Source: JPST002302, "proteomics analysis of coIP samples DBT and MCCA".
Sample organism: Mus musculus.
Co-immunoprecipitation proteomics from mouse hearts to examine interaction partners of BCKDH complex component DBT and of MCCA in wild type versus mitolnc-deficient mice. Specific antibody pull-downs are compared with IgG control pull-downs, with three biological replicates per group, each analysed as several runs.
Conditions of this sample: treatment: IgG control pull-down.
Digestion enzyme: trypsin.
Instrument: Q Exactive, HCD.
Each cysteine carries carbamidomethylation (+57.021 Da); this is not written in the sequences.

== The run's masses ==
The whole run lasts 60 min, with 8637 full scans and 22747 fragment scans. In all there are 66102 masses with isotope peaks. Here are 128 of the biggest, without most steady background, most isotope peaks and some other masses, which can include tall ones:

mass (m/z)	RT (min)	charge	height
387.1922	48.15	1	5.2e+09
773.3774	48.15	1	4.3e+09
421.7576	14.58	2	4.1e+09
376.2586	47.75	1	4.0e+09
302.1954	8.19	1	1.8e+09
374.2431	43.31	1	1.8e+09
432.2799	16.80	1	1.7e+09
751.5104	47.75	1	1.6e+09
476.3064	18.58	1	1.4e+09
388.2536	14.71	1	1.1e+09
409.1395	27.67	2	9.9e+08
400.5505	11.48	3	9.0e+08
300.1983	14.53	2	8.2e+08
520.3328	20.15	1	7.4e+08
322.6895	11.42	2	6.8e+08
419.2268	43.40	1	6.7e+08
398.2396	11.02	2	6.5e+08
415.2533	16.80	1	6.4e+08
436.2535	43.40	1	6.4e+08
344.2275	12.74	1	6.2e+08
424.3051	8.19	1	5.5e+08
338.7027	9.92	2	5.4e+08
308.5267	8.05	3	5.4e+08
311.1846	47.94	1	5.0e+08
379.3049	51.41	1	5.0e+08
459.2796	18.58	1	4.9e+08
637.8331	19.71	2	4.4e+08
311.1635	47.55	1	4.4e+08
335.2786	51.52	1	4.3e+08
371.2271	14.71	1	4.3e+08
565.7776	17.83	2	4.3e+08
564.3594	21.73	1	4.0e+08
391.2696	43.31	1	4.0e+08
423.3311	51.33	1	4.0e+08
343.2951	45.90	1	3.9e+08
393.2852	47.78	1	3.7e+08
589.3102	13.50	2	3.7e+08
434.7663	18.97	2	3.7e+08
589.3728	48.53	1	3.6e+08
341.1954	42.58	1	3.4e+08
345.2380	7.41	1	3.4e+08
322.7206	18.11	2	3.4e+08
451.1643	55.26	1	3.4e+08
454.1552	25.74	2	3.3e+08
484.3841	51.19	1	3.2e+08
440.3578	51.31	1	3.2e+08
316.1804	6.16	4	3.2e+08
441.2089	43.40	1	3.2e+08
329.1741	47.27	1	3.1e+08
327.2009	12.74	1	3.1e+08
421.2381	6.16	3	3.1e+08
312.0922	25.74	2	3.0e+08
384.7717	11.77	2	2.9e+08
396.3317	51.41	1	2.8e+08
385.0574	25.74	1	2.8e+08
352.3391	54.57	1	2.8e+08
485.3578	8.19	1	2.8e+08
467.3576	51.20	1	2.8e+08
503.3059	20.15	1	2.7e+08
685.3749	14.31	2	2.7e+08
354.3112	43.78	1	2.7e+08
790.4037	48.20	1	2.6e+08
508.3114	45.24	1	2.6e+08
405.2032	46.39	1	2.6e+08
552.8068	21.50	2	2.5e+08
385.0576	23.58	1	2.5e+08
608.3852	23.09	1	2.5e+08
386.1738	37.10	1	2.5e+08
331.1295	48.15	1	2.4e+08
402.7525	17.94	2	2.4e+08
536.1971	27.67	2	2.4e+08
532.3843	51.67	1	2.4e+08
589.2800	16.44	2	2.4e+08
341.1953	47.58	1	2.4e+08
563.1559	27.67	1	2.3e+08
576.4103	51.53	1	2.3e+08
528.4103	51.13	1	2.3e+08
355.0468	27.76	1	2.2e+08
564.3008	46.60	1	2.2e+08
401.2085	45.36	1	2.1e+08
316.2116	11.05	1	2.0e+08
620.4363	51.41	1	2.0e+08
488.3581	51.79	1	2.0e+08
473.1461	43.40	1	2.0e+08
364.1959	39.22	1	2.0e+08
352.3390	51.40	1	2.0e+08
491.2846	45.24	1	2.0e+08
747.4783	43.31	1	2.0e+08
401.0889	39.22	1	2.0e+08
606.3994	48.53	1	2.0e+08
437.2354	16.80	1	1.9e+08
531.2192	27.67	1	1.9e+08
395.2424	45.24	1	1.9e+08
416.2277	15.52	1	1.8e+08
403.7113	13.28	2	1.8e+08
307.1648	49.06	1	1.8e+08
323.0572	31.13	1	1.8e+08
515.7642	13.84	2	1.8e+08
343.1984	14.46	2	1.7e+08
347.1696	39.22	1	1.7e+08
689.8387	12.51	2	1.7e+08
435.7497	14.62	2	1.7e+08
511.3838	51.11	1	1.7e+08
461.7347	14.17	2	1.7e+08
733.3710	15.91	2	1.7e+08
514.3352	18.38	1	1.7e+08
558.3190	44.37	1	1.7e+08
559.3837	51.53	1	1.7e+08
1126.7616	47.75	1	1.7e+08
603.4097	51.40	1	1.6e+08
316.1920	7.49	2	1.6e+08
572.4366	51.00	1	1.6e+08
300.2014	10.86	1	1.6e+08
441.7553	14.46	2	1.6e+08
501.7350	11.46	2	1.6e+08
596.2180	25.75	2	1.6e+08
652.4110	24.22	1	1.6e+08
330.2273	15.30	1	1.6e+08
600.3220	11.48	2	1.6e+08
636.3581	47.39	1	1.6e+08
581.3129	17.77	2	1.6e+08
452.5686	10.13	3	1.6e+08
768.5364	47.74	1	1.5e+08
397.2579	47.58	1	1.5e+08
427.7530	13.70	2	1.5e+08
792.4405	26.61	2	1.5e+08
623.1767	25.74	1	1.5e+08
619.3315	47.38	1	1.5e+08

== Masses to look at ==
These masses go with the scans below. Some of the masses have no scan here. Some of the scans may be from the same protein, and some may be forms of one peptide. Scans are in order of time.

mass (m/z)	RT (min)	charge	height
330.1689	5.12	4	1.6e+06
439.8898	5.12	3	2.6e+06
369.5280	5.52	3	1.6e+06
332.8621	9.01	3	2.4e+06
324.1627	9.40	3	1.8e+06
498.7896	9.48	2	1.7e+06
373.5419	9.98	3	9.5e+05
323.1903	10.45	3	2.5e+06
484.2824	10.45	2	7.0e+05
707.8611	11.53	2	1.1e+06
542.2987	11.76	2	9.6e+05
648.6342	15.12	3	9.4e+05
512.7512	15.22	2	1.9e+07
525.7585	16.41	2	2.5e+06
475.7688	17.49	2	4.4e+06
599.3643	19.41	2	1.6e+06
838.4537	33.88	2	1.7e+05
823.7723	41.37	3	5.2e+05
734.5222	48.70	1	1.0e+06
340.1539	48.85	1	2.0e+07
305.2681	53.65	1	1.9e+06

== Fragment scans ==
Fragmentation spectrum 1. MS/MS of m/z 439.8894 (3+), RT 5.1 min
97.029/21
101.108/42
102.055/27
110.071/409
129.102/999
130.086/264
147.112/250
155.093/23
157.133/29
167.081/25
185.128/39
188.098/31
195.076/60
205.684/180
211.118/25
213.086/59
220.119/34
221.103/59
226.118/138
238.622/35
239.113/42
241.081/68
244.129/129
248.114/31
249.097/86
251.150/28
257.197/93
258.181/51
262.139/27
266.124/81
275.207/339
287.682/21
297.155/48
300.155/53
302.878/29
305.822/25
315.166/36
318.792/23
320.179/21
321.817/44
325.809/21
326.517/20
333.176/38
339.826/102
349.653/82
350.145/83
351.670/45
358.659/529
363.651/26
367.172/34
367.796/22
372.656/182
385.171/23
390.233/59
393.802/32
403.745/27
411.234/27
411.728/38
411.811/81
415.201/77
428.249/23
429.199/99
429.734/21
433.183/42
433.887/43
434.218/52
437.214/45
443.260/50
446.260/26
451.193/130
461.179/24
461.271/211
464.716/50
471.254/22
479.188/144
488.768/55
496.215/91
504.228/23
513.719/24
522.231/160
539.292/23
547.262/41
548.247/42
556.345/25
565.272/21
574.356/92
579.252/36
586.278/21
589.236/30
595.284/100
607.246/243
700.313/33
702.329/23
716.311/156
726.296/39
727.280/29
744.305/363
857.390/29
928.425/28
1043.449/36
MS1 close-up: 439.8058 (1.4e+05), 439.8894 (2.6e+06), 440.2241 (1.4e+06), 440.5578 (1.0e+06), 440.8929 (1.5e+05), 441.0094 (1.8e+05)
Best match: (pyro)-QETHQHLADKK - 0.99
Protein: Small ribosomal subunit protein uS5m (Mrps5, Q99N87)
Explained peaks: 101.108: K immonium, 102.055: E immonium, 110.071: H immonium, 129.102: y1-18, 130.086: y1-17, 147.112: y1, 157.133: int LA-28, 185.128: int LA, 211.118: int TH-28, 213.086: a2, 221.103: int TH-18, 239.113: int TH, 241.081: b2, 244.129: int DK, 251.150: int HL, 257.197: y2-18, 258.181: y2-17, 266.124: int HQ, 275.207: y2, 287.682: y5(2+), 300.155: int LAD, 315.166: int ADK, 363.651: b6-18(2+), 367.172: int THQ, 372.656: b6(2+), 390.233: y3, 411.234: y7-18(2+), 411.728: y7-17(2+), 428.249: int LADK, 429.199: b7(2+), 433.887: precursor-18(3+), 434.218: precursor-17(3+), 437.214: int HLAD, 443.260: y4-18, 451.193: a4, 461.179: b4-18, 461.271: y4, 464.716: b8(2+), 479.188: b4, 488.768: y8(2+), 496.215: int ETHQ, 504.228: int THQH, 513.719: b9-17(2+), 522.231: b9(2+), 539.292: y9(2+), 556.345: y5-18, 574.356: y5, 579.252: a5, 586.278: b10(2+), 589.236: b5-18, 607.246: b5, 716.311: a6, 726.296: b6-18, 727.280: b6-17, 744.305: b6, 857.390: b7, 928.425: b8, 1043.449: b9

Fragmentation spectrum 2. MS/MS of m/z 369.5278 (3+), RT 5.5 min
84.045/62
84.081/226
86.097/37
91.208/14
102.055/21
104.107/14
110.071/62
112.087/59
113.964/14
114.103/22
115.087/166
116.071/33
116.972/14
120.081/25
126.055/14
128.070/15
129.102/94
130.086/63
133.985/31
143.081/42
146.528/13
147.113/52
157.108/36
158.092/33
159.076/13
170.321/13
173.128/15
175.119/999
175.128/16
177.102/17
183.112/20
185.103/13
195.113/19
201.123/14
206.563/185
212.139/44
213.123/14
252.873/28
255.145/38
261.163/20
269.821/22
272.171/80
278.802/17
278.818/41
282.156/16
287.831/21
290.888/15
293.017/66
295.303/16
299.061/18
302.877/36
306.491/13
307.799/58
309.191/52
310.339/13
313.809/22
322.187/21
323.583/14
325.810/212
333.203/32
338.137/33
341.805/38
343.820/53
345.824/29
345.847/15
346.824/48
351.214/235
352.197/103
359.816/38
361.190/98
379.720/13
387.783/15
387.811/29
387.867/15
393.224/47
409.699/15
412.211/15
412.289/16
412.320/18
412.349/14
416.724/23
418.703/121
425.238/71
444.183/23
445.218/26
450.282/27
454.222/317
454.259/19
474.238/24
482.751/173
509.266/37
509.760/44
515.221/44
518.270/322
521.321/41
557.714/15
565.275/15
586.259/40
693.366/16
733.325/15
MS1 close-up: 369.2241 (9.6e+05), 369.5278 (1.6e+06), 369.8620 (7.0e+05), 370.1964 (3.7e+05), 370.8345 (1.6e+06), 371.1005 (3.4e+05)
Best match: AADRGDAFRK - 0.99
Protein: Small ribosomal subunit protein uS5m (Mrps5, Q99N87)
Explained peaks: 84.081: K-17 immonium, 112.087: R-17 immonium, 115.087: a2, 120.081: F immonium, 129.102: y1-18, 130.086: y1-17, 143.081: b2, 147.113: y1, 261.163: y4(2+), 345.847: y9(3+), 416.724: y7-17(2+), 425.238: y7(2+), 444.183: int DRGD, 450.282: y3, 474.238: y8-17(2+), 482.751: y8(2+), 509.266: y9-18(2+), 509.760: y9-17(2+), 518.270: y9(2+), 521.321: y4, 586.259: b6, 693.366: y6

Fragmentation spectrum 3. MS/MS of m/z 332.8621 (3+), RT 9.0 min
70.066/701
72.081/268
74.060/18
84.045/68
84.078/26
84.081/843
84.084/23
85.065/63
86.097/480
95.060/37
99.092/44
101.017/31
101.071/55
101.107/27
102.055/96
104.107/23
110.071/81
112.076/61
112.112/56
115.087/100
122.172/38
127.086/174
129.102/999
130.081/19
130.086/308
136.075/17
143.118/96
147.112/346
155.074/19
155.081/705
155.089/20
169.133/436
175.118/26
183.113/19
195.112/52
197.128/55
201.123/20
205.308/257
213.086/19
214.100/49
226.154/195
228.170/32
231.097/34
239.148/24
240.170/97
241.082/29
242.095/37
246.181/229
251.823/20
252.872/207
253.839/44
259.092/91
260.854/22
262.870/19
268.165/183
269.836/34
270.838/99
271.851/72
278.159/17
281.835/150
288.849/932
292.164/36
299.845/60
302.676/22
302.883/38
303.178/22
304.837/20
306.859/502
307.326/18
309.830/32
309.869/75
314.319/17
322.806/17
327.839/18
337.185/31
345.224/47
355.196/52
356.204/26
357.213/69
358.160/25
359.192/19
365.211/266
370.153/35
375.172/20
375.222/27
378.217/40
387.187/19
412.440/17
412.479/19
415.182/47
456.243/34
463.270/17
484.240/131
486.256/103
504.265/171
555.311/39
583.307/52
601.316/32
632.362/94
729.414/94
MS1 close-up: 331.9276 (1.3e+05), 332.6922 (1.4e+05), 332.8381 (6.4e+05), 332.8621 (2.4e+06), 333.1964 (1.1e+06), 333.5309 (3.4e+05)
Best match: (+26)-AGIPKEEVK - 0.60
Protein: Acetyl-CoA acetyltransferase, mitochondrial (Acat1, Q8QZT1), if the peptide is right
Explained peaks: 70.066: P immonium, 72.081: V immonium, 74.060: y1(2+), 84.045: E-18 immonium, 84.081: K-17 immonium, 86.097: L/I immonium, 101.107: K immonium, 102.055: E immonium, 127.086: a2, 129.102: y1-18, 130.086: y1-17, 147.112: y1, 155.081: b2, 228.170: y2-18, 240.170: a3, 246.181: y2, 268.165: b3, 302.676: b6-18(2+), 337.185: int PKE-18, 355.196: int PKE, 356.204: y6-18(2+), 357.213: y3-18, 358.160: int EEV, 365.211: y6(2+), 375.222: y3, 387.187: int KEE, 484.240: int PKEE, 486.256: y4-18, 504.265: y4, 583.307: int PKEEV, 632.362: y5, 729.414: y6

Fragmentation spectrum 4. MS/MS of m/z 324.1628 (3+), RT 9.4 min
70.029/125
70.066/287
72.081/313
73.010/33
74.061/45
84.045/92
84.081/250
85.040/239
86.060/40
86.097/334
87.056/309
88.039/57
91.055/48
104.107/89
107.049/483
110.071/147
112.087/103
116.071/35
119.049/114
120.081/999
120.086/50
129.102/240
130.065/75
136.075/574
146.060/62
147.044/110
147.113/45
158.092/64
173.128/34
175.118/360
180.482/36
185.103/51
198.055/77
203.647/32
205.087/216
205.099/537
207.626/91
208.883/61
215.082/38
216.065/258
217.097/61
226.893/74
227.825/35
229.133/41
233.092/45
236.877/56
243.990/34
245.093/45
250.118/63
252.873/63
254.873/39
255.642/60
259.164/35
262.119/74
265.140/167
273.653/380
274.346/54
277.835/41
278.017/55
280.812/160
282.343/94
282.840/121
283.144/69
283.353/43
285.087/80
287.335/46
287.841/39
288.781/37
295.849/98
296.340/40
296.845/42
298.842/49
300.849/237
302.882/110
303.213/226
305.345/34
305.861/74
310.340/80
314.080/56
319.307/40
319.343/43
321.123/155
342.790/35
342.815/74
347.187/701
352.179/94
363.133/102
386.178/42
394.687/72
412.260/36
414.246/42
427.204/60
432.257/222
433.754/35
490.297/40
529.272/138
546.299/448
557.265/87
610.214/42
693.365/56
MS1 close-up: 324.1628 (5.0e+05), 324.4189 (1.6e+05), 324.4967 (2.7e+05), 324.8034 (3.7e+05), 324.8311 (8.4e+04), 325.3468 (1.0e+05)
Best match: NYFNEKR - 0.98
Protein: Small ribosomal subunit protein mS31 (Mrps31, Q61733)
Explained peaks: 84.045: E-18 immonium, 84.081: K-17 immonium, 87.056: a1, 112.087: R-17 immonium, 120.081: F immonium, 136.075: Y immonium, 158.092: y1-17, 175.118: y1, 207.626: y3-18(2+), 250.118: a2, 265.140: y4-17(2+), 273.653: y4(2+), 303.213: y2, 347.187: y5(2+), 414.246: y3-18, 432.257: y3, 529.272: y4-17, 546.299: y4, 693.365: y5

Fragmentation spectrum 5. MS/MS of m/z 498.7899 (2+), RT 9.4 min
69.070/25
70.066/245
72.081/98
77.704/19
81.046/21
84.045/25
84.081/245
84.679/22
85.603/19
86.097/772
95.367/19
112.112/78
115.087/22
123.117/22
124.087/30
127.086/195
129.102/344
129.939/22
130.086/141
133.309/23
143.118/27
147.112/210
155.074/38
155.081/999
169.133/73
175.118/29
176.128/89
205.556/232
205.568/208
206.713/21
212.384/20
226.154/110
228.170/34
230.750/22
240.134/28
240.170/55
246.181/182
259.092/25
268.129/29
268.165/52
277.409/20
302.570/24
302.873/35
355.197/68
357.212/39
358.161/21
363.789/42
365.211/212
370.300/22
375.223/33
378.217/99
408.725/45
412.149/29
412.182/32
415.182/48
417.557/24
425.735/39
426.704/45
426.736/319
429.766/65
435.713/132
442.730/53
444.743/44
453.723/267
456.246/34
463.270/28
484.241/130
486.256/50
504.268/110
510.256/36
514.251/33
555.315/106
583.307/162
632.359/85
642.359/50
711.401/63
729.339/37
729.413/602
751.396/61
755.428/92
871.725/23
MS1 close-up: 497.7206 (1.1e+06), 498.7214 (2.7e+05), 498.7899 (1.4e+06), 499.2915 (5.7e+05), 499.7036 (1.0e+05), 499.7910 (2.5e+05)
Best match: (+26)-AGIPKEEVK - 0.70
Protein: Acetyl-CoA acetyltransferase, mitochondrial (Acat1, Q8QZT1), if the peptide is right
Explained peaks: 70.066: P immonium, 72.081: V immonium, 84.045: E-18 immonium, 84.081: K-17 immonium, 86.097: L/I immonium, 127.086: a2, 129.102: y1-18, 130.086: y1-17, 147.112: y1, 155.081: b2, 226.154: int PK, 228.170: y2-18, 240.170: a3, 246.181: y2, 259.092: int EE, 268.165: b3, 355.197: int PKE, 357.212: y3-18, 358.161: int EEV, 365.211: y6(2+), 375.223: y3, 425.735: b8(2+), 484.241: int PKEE, 486.256: y4-18, 504.268: y4, 583.307: int PKEEV, 632.359: y5, 711.401: y6-18, 729.413: y6, 751.396: b7

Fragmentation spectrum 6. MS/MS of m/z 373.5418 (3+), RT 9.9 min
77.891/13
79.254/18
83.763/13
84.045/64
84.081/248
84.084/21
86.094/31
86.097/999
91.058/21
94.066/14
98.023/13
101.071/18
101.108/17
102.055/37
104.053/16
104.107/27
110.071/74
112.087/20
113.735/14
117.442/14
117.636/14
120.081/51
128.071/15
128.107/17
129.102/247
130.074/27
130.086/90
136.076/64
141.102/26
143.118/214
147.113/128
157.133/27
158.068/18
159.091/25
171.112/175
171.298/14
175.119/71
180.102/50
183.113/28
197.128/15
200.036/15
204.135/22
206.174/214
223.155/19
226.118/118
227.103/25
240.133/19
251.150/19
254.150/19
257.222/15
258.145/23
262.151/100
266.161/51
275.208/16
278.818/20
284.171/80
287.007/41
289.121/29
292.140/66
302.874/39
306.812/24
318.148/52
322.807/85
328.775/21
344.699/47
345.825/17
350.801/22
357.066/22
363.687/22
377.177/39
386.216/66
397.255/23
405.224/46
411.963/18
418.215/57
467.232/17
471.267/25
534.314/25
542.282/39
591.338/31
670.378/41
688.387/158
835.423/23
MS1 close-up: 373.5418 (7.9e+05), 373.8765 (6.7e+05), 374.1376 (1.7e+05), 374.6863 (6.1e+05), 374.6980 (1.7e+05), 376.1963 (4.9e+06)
Best match: IGIM(ox)PGHIHK - 0.99
Protein: Succinate--CoA ligase [ADP/GDP-forming] subunit alpha, mitochondrial (Suclg1, Q9WUM5)
Explained peaks: 84.081: K-17 immonium, 86.097: L/I immonium, 101.108: K immonium, 104.053: M immonium, 110.071: H immonium, 129.102: y1-18, 130.086: y1-17, 143.118: a2, 147.113: y1, 171.112: b2, 223.155: int HI-28, 251.150: int HI, 266.161: y2-18, 284.171: y2, 292.140: int PGH, 318.148: int GIM(ox), 344.699: y6(2+), 386.216: y7-64(2+), 397.255: y3, 405.224: int PGHI, 418.215: y7(2+), 534.314: y4, 542.282: int PGHIH, 591.338: y5, 688.387: y6, 835.423: y7

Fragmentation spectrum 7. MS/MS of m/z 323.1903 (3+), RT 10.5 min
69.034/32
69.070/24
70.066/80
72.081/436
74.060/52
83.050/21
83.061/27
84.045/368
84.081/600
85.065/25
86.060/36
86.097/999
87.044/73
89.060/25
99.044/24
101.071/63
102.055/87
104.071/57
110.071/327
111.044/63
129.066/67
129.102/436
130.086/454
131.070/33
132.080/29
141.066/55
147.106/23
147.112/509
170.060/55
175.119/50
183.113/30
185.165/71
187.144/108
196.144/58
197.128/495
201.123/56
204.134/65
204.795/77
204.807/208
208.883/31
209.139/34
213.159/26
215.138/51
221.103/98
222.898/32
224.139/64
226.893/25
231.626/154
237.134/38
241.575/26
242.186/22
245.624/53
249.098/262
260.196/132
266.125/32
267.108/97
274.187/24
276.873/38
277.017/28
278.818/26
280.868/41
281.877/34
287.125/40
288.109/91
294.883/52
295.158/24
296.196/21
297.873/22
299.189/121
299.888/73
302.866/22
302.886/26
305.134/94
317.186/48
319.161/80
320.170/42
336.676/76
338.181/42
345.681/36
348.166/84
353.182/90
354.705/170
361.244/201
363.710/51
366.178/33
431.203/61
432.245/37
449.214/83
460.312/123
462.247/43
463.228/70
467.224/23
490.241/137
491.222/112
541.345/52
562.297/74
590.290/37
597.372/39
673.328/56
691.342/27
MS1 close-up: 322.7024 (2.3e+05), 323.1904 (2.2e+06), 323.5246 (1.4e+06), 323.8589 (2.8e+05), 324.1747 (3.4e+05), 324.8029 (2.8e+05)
Best match: QLEHVTIK - 0.99
Protein: Laforin (Epm2a, Q9WUA5)
Explained peaks: 72.081: V immonium, 74.060: y1(2+), 84.045: E-18 immonium, 84.081: K-17 immonium, 86.097: L/I immonium, 101.071: a1, 102.055: E immonium, 110.071: H immonium, 129.102: y1-18, 130.086: y1-17, 147.112: y1, 183.113: int VT-18, 187.144: int TI-28, 197.128: int TI-18, 201.123: int VT, 209.139: int HV-28, 215.138: int TI, 224.139: b2-18, 237.134: int HV, 242.186: y2-18, 245.624: b4-18(2+), 249.098: int EH-18, 260.196: y2, 267.108: int EH, 295.158: b5-18(2+), 299.189: y5(2+), 317.186: precursor-18(3+), 320.170: int HVT-18, 338.181: int HVT, 345.681: b6-18(2+), 348.166: int EHV-18, 353.182: b3-18, 354.705: y6-18(2+), 361.244: y3, 363.710: y6(2+), 366.178: int EHV, 460.312: y4, 467.224: int EHVT, 490.241: b4-18, 491.222: b4-17, 590.290: b5-17, 597.372: y5, 691.342: b6-17

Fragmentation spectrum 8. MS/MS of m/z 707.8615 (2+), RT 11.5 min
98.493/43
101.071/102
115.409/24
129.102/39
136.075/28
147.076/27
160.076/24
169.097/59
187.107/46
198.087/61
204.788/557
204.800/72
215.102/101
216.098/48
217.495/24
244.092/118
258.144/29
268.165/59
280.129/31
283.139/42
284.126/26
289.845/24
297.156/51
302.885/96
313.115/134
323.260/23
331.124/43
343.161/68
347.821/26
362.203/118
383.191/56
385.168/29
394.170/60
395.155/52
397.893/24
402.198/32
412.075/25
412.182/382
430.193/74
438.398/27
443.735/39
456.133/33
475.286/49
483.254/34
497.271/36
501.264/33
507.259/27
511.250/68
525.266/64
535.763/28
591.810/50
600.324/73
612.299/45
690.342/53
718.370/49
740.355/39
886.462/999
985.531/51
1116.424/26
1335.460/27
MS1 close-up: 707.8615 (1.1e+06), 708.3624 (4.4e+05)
Best match: VDQSVPANEISQK - 0.99
Protein: Small ribosomal subunit protein mS31 (Mrps31, Q61733)
Explained peaks: 101.071: Q immonium, 129.102: y1-18, 169.097: int PA, 187.107: a2, 198.087: int QS-18, 215.102: b2, 216.098: int QS, 244.092: int DQ, 258.144: y2-17, 268.165: int VPA, 283.139: int PAN, 313.115: int DQS-18, 331.124: int DQS, 343.161: b3, 362.203: y3, 402.198: a4, 412.182: b4-18, 430.193: b4, 443.735: y8(2+), 475.286: y4, 511.250: b5-18, 525.266: int PANEI, 591.810: y11-18(2+), 612.299: int PANEIS, 718.370: y6, 886.462: y8, 985.531: y9

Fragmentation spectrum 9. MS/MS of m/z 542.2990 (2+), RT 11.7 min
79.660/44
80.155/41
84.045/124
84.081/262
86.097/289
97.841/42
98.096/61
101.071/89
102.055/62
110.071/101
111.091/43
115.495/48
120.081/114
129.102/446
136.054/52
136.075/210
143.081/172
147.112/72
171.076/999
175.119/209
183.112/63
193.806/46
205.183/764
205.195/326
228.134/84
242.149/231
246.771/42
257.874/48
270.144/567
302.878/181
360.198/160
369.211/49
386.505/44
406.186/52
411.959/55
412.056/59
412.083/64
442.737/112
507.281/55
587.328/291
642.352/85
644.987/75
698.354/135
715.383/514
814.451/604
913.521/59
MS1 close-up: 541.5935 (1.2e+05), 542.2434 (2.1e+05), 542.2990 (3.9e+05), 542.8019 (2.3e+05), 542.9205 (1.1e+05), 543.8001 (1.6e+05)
Best match: (+26)-SGVVQNIGQR - 0.80
Protein: Small ribosomal subunit protein uS5m (Mrps5, Q99N87), if the peptide is right
Explained peaks: 84.045: Q-17 immonium, 86.097: L/I immonium, 101.071: Q immonium, 143.081: a2, 171.076: b2, 175.119: y1, 228.134: int VQ, 242.149: a3, 270.144: b3, 360.198: y3, 369.211: b4, 587.328: y5, 698.354: y6-17, 715.383: y6, 814.451: y7, 913.521: y8

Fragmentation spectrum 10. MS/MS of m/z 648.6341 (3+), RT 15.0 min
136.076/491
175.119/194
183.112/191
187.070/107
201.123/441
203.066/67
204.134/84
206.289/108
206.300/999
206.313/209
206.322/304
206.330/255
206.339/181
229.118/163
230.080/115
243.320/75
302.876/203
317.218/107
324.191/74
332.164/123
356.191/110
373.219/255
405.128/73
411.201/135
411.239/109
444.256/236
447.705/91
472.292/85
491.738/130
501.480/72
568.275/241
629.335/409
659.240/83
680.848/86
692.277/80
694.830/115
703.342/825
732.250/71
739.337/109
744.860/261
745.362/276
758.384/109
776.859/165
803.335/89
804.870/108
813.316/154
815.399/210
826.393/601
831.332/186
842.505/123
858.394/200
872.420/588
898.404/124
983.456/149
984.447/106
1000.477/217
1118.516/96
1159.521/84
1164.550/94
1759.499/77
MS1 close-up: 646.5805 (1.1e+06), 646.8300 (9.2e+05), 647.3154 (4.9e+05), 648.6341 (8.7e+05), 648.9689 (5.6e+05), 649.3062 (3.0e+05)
Best match: no peptide assigned

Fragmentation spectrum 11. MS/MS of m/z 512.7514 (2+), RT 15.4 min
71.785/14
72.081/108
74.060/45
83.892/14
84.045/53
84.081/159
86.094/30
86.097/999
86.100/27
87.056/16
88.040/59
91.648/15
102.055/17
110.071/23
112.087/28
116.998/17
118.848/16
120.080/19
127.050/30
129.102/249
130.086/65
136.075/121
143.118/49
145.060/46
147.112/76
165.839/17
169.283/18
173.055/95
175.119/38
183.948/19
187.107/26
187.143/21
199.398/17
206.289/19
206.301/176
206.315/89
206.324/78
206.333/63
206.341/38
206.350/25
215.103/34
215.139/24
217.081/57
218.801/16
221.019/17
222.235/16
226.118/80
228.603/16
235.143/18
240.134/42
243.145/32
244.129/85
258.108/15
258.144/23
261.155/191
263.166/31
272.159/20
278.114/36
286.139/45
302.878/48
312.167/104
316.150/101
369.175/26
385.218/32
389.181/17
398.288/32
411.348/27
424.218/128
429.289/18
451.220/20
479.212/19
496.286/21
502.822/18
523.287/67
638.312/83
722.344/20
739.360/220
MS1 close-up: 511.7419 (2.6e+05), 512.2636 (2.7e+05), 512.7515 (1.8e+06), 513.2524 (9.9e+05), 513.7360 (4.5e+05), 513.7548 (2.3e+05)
Best match: DGLTDVYNK - 0.99
Protein: Acetyl-CoA acetyltransferase, mitochondrial (Acat1, Q8QZT1)
Explained peaks: 72.081: V immonium, 74.060: T immonium, 84.081: K-17 immonium, 86.097: L/I immonium, 87.056: N immonium, 88.040: a1, 129.102: y1-18, 130.086: y1-17, 136.075: Y immonium, 145.060: a2, 147.112: y1, 173.055: b2, 187.107: int DV-28, 187.143: int LT-28, 215.103: int DV, 215.139: int LT, 217.081: int TD, 243.145: y2-18, 244.129: y2-17, 258.144: a3, 261.155: y2, 272.159: int GLT, 278.114: int YN, 286.139: b3, 316.150: int TDV, 369.175: b4-18, 424.218: y3, 479.212: int TDVY, 523.287: y4, 638.312: y5, 739.360: y6

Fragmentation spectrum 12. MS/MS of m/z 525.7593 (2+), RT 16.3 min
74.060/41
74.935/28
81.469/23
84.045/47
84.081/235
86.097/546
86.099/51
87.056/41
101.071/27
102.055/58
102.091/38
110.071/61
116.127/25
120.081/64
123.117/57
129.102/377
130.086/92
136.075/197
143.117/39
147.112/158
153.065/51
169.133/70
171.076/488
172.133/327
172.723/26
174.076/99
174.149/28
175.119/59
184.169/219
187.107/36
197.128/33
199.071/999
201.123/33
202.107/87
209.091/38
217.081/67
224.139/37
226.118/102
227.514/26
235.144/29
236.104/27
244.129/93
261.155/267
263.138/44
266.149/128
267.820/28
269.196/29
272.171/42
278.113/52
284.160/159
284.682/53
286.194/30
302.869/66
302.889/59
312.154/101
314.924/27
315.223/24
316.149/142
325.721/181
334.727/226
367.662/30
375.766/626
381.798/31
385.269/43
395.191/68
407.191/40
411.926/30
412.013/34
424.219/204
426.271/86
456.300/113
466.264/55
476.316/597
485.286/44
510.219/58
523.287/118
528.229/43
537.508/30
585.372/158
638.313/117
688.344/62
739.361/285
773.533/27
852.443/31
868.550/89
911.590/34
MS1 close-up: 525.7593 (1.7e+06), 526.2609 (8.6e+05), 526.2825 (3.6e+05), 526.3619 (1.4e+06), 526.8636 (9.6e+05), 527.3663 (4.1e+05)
Compared with scan 11, the neutral mass is about 26.02 Da heavier. Recurring here: that scan's y1, y2, y3, y4, y5 and y6. Shifted by that mass: scan 11's b2 to 199.071, b3 to 312.154.
Best match: (+26)-DGLTDVYNK - 0.85
Protein: Acetyl-CoA acetyltransferase, mitochondrial (Acat1, Q8QZT1)
Explained peaks: 74.060: T immonium, 84.081: K-17 immonium, 86.097: L/I immonium, 87.056: N immonium, 129.102: y1-18, 130.086: y1-17, 136.075: Y immonium, 147.112: y1, 171.076: a2, 199.071: b2, 217.081: int TD, 235.144: int VY-28, 244.129: y2-17, 261.155: y2, 263.138: int VY, 278.113: int YN, 284.160: a3, 312.154: b3, 316.149: int TDV, 395.191: b4-18, 407.191: y3-17, 424.219: y3, 510.219: b5-18, 523.287: y4, 528.229: b5, 638.313: y5, 739.361: y6, 852.443: y7

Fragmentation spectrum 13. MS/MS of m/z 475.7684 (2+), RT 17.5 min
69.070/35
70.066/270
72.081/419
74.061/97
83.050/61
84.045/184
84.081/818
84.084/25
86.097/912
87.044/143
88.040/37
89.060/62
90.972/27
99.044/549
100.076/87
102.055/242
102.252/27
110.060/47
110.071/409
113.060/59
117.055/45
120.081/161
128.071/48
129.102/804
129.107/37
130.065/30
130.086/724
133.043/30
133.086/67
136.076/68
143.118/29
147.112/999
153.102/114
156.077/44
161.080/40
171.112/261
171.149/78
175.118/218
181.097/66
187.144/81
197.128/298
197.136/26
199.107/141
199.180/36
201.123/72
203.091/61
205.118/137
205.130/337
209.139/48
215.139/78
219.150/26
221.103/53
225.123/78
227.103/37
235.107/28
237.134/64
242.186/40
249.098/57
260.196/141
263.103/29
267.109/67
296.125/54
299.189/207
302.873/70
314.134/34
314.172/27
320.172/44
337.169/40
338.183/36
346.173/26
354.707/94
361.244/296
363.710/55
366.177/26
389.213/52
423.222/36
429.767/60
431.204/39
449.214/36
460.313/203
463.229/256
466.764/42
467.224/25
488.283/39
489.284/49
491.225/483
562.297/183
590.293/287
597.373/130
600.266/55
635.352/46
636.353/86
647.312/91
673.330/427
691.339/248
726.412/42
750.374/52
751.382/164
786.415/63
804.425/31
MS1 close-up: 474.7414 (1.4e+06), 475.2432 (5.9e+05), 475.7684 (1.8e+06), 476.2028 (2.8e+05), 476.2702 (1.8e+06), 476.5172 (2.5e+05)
Relative to scan 7, the neutral mass is about 17.03 Da lighter. The peaks in common include scan 7's y1, y2, y3, y4, y5, y5(2+) and y6(2+).
Best match: (pyro)-QLEHVTIK - 0.99
Protein: Laforin (Epm2a, Q9WUA5)
Explained peaks: 72.081: V immonium, 74.061: T immonium, 84.045: a1, 84.081: K-17 immonium, 86.097: L/I immonium, 102.055: E immonium, 110.071: H immonium, 129.102: y1-18, 130.086: y1-17, 147.112: y1, 187.144: int TI-28, 197.128: a2, 201.123: int VT, 209.139: int HV-28, 215.139: int TI, 225.123: b2, 237.134: int HV, 242.186: y2-18, 249.098: int EH-18, 260.196: y2, 267.109: int EH, 299.189: y5(2+), 320.172: int HVT-18, 337.169: b6-18(2+), 338.183: int HVT, 346.173: b6(2+), 354.707: y6-18(2+), 361.244: y3, 363.710: y6(2+), 366.177: int EHV, 460.313: y4, 463.229: a4, 466.764: precursor-18(2+), 467.224: int EHVT, 491.225: b4, 562.297: a5, 590.293: b5, 597.373: y5, 673.330: b6-18, 691.339: b6, 726.412: y6, 786.415: b7-18, 804.425: b7

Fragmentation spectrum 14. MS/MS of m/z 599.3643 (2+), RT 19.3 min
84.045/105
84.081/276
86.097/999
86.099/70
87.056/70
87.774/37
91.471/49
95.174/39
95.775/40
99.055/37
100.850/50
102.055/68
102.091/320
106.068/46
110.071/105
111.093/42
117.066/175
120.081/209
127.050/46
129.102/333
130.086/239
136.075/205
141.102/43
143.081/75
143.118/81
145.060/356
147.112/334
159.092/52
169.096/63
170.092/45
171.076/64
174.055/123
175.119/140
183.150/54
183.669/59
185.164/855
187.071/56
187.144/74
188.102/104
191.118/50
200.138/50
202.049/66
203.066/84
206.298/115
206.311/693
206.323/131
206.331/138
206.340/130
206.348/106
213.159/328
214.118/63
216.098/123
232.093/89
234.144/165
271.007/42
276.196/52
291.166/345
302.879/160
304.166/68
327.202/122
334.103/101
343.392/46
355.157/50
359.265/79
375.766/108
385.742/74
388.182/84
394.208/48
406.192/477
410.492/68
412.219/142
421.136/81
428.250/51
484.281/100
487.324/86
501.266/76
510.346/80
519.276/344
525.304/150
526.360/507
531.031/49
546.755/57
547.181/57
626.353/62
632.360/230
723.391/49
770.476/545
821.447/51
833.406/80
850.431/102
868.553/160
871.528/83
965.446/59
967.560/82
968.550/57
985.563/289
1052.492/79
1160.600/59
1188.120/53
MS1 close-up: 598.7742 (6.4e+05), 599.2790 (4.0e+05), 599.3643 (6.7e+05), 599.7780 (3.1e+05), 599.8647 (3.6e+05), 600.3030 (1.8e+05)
Best match: LVNTPSVQLVK - 0.99
Protein: [Pyruvate dehydrogenase (acetyl-transferring)] kinase isozyme 4, mitochondrial (Pdk4, O70571)
Explained peaks: 84.045: Q-17 immonium, 84.081: K-17 immonium, 86.097: L/I immonium, 87.056: N immonium, 129.102: y1-18, 130.086: y1-17, 147.112: y1, 185.164: a2, 213.159: b2, 327.202: b3, 359.265: y3, 385.742: y7(2+), 412.219: int VNTP, 428.250: b4, 484.281: y9-18(2+), 487.324: y4, 525.304: b5, 770.476: y7, 821.447: b8-18, 871.528: y8, 967.560: y9-18, 985.563: y9

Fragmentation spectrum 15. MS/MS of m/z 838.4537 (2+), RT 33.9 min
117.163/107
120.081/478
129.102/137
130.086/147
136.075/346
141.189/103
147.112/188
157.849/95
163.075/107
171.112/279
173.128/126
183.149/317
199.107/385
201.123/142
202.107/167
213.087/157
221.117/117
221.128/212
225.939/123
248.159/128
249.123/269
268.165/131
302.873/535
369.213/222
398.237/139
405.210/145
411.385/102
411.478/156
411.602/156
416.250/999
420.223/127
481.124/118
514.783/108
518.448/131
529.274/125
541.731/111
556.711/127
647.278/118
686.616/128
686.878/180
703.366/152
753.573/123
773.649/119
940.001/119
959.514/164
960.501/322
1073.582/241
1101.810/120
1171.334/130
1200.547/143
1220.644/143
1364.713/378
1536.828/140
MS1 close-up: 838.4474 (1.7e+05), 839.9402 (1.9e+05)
Best match: TPIGSFLGSLASQ(deam)PATK - 0.85
Protein: Acetyl-CoA acetyltransferase, mitochondrial (Acat1, Q8QZT1)
Explained peaks: 120.081: F immonium, 129.102: y1-18, 130.086: y1-17, 147.112: y1, 171.112: a2, 173.128: int SL-28, 199.107: b2, 201.123: int SL, 248.159: y2, 268.165: int PIG, 369.213: b4, 398.237: y4-18, 405.210: int IGSF, 416.250: y4, 703.366: y7, 960.501: y10, 1073.582: y11, 1220.644: y12, 1364.713: y14

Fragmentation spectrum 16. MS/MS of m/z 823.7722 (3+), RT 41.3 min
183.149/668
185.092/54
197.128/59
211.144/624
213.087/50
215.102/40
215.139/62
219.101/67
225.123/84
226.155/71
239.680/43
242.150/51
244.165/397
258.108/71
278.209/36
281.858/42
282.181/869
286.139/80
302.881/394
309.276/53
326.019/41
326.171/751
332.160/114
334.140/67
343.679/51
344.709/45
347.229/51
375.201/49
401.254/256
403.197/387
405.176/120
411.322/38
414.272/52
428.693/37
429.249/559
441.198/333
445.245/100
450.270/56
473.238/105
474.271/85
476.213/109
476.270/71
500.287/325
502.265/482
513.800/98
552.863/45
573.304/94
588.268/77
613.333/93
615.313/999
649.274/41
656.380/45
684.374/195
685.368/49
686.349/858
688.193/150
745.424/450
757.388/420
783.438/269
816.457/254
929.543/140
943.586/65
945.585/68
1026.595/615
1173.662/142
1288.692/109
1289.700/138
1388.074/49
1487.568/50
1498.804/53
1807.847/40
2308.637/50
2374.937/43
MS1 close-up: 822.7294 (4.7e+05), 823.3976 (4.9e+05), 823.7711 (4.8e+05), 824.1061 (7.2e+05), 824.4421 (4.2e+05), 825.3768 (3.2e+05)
Best match: (+26)-IAAFADAAVDPIDFPLAPAYAVPK - 0.90
Protein: Acetyl-CoA acetyltransferase, mitochondrial (Acat1, Q8QZT1)
Explained peaks: 183.149: a2, 185.092: int DP-28, 197.128: int VP, 211.144: b2, 213.087: int DP, 215.102: int VD, 226.155: y2-18, 242.150: int AAV, 244.165: y2, 258.108: int ADA, 282.181: b3, 286.139: int AVD, 326.171: int DPI, 332.160: int PAY, 334.140: int FAD, 401.254: a4, 403.197: int APAY, 405.176: int AFAD, 414.272: y4, 429.249: b4, 441.198: int DPID, 450.270: int PLAPA, 473.238: int PIDF, 500.287: b5, 502.265: int PAYAV, 513.800: y10(2+), 613.333: int PLAPAY, 615.313: b6, 686.349: b7, 745.424: y7, 757.388: b8, 816.457: y8, 929.543: y9, 1026.595: y10, 1173.662: y11, 1288.692: y12, 1289.700: y12 iso1

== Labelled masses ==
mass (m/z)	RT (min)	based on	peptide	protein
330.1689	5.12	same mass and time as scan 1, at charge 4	(pyro)-QETHQHLADKK	Mrps5
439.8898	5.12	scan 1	(pyro)-QETHQHLADKK	Mrps5
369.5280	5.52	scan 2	AADRGDAFRK	Mrps5
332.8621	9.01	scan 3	(+26)-AGIPKEEVK (uncertain)	Acat1, if the peptide is right
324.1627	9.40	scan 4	NYFNEKR	Mrps31
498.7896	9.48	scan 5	(+26)-AGIPKEEVK (uncertain)	Acat1, if the peptide is right
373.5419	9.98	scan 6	IGIM(ox)PGHIHK	Suclg1
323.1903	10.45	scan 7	QLEHVTIK	Epm2a
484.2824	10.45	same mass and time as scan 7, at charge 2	QLEHVTIK	Epm2a
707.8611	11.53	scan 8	VDQSVPANEISQK	Mrps31
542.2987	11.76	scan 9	(+26)-SGVVQNIGQR (uncertain)	Mrps5, if the peptide is right
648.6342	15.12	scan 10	unknown	-
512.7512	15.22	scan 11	DGLTDVYNK	Acat1
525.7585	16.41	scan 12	(+26)-DGLTDVYNK	Acat1
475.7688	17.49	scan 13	(pyro)-QLEHVTIK	Epm2a
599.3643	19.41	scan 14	LVNTPSVQLVK	Pdk4
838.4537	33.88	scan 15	TPIGSFLGSLASQ(deam)PATK	Acat1
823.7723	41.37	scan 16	(+26)-IAAFADAAVDPIDFPLAPAYAVPK	Acat1
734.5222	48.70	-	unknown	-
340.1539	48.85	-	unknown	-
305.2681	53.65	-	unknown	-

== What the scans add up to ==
- Scans 1 and 2: 2 peptides of Small ribosomal subunit protein uS5m (Mrps5, Q99N87). These scans cover residues 263-272 and 358-368 of its 432 residues. Scan 9 may belong here too.
- Scans 4 and 8: 2 peptides of Small ribosomal subunit protein mS31 (Mrps31, Q61733). These scans cover residues 60-72 and 367-373 of its 384 residues.
- Scans 11, 12, 15 and 16: 3 peptides of Acetyl-CoA acetyltransferase, mitochondrial (Acat1, Q8QZT1). These scans cover residues 47-63, 179-187 and 309-332 of its 424 residues. Scans 3 and 5 may belong here too.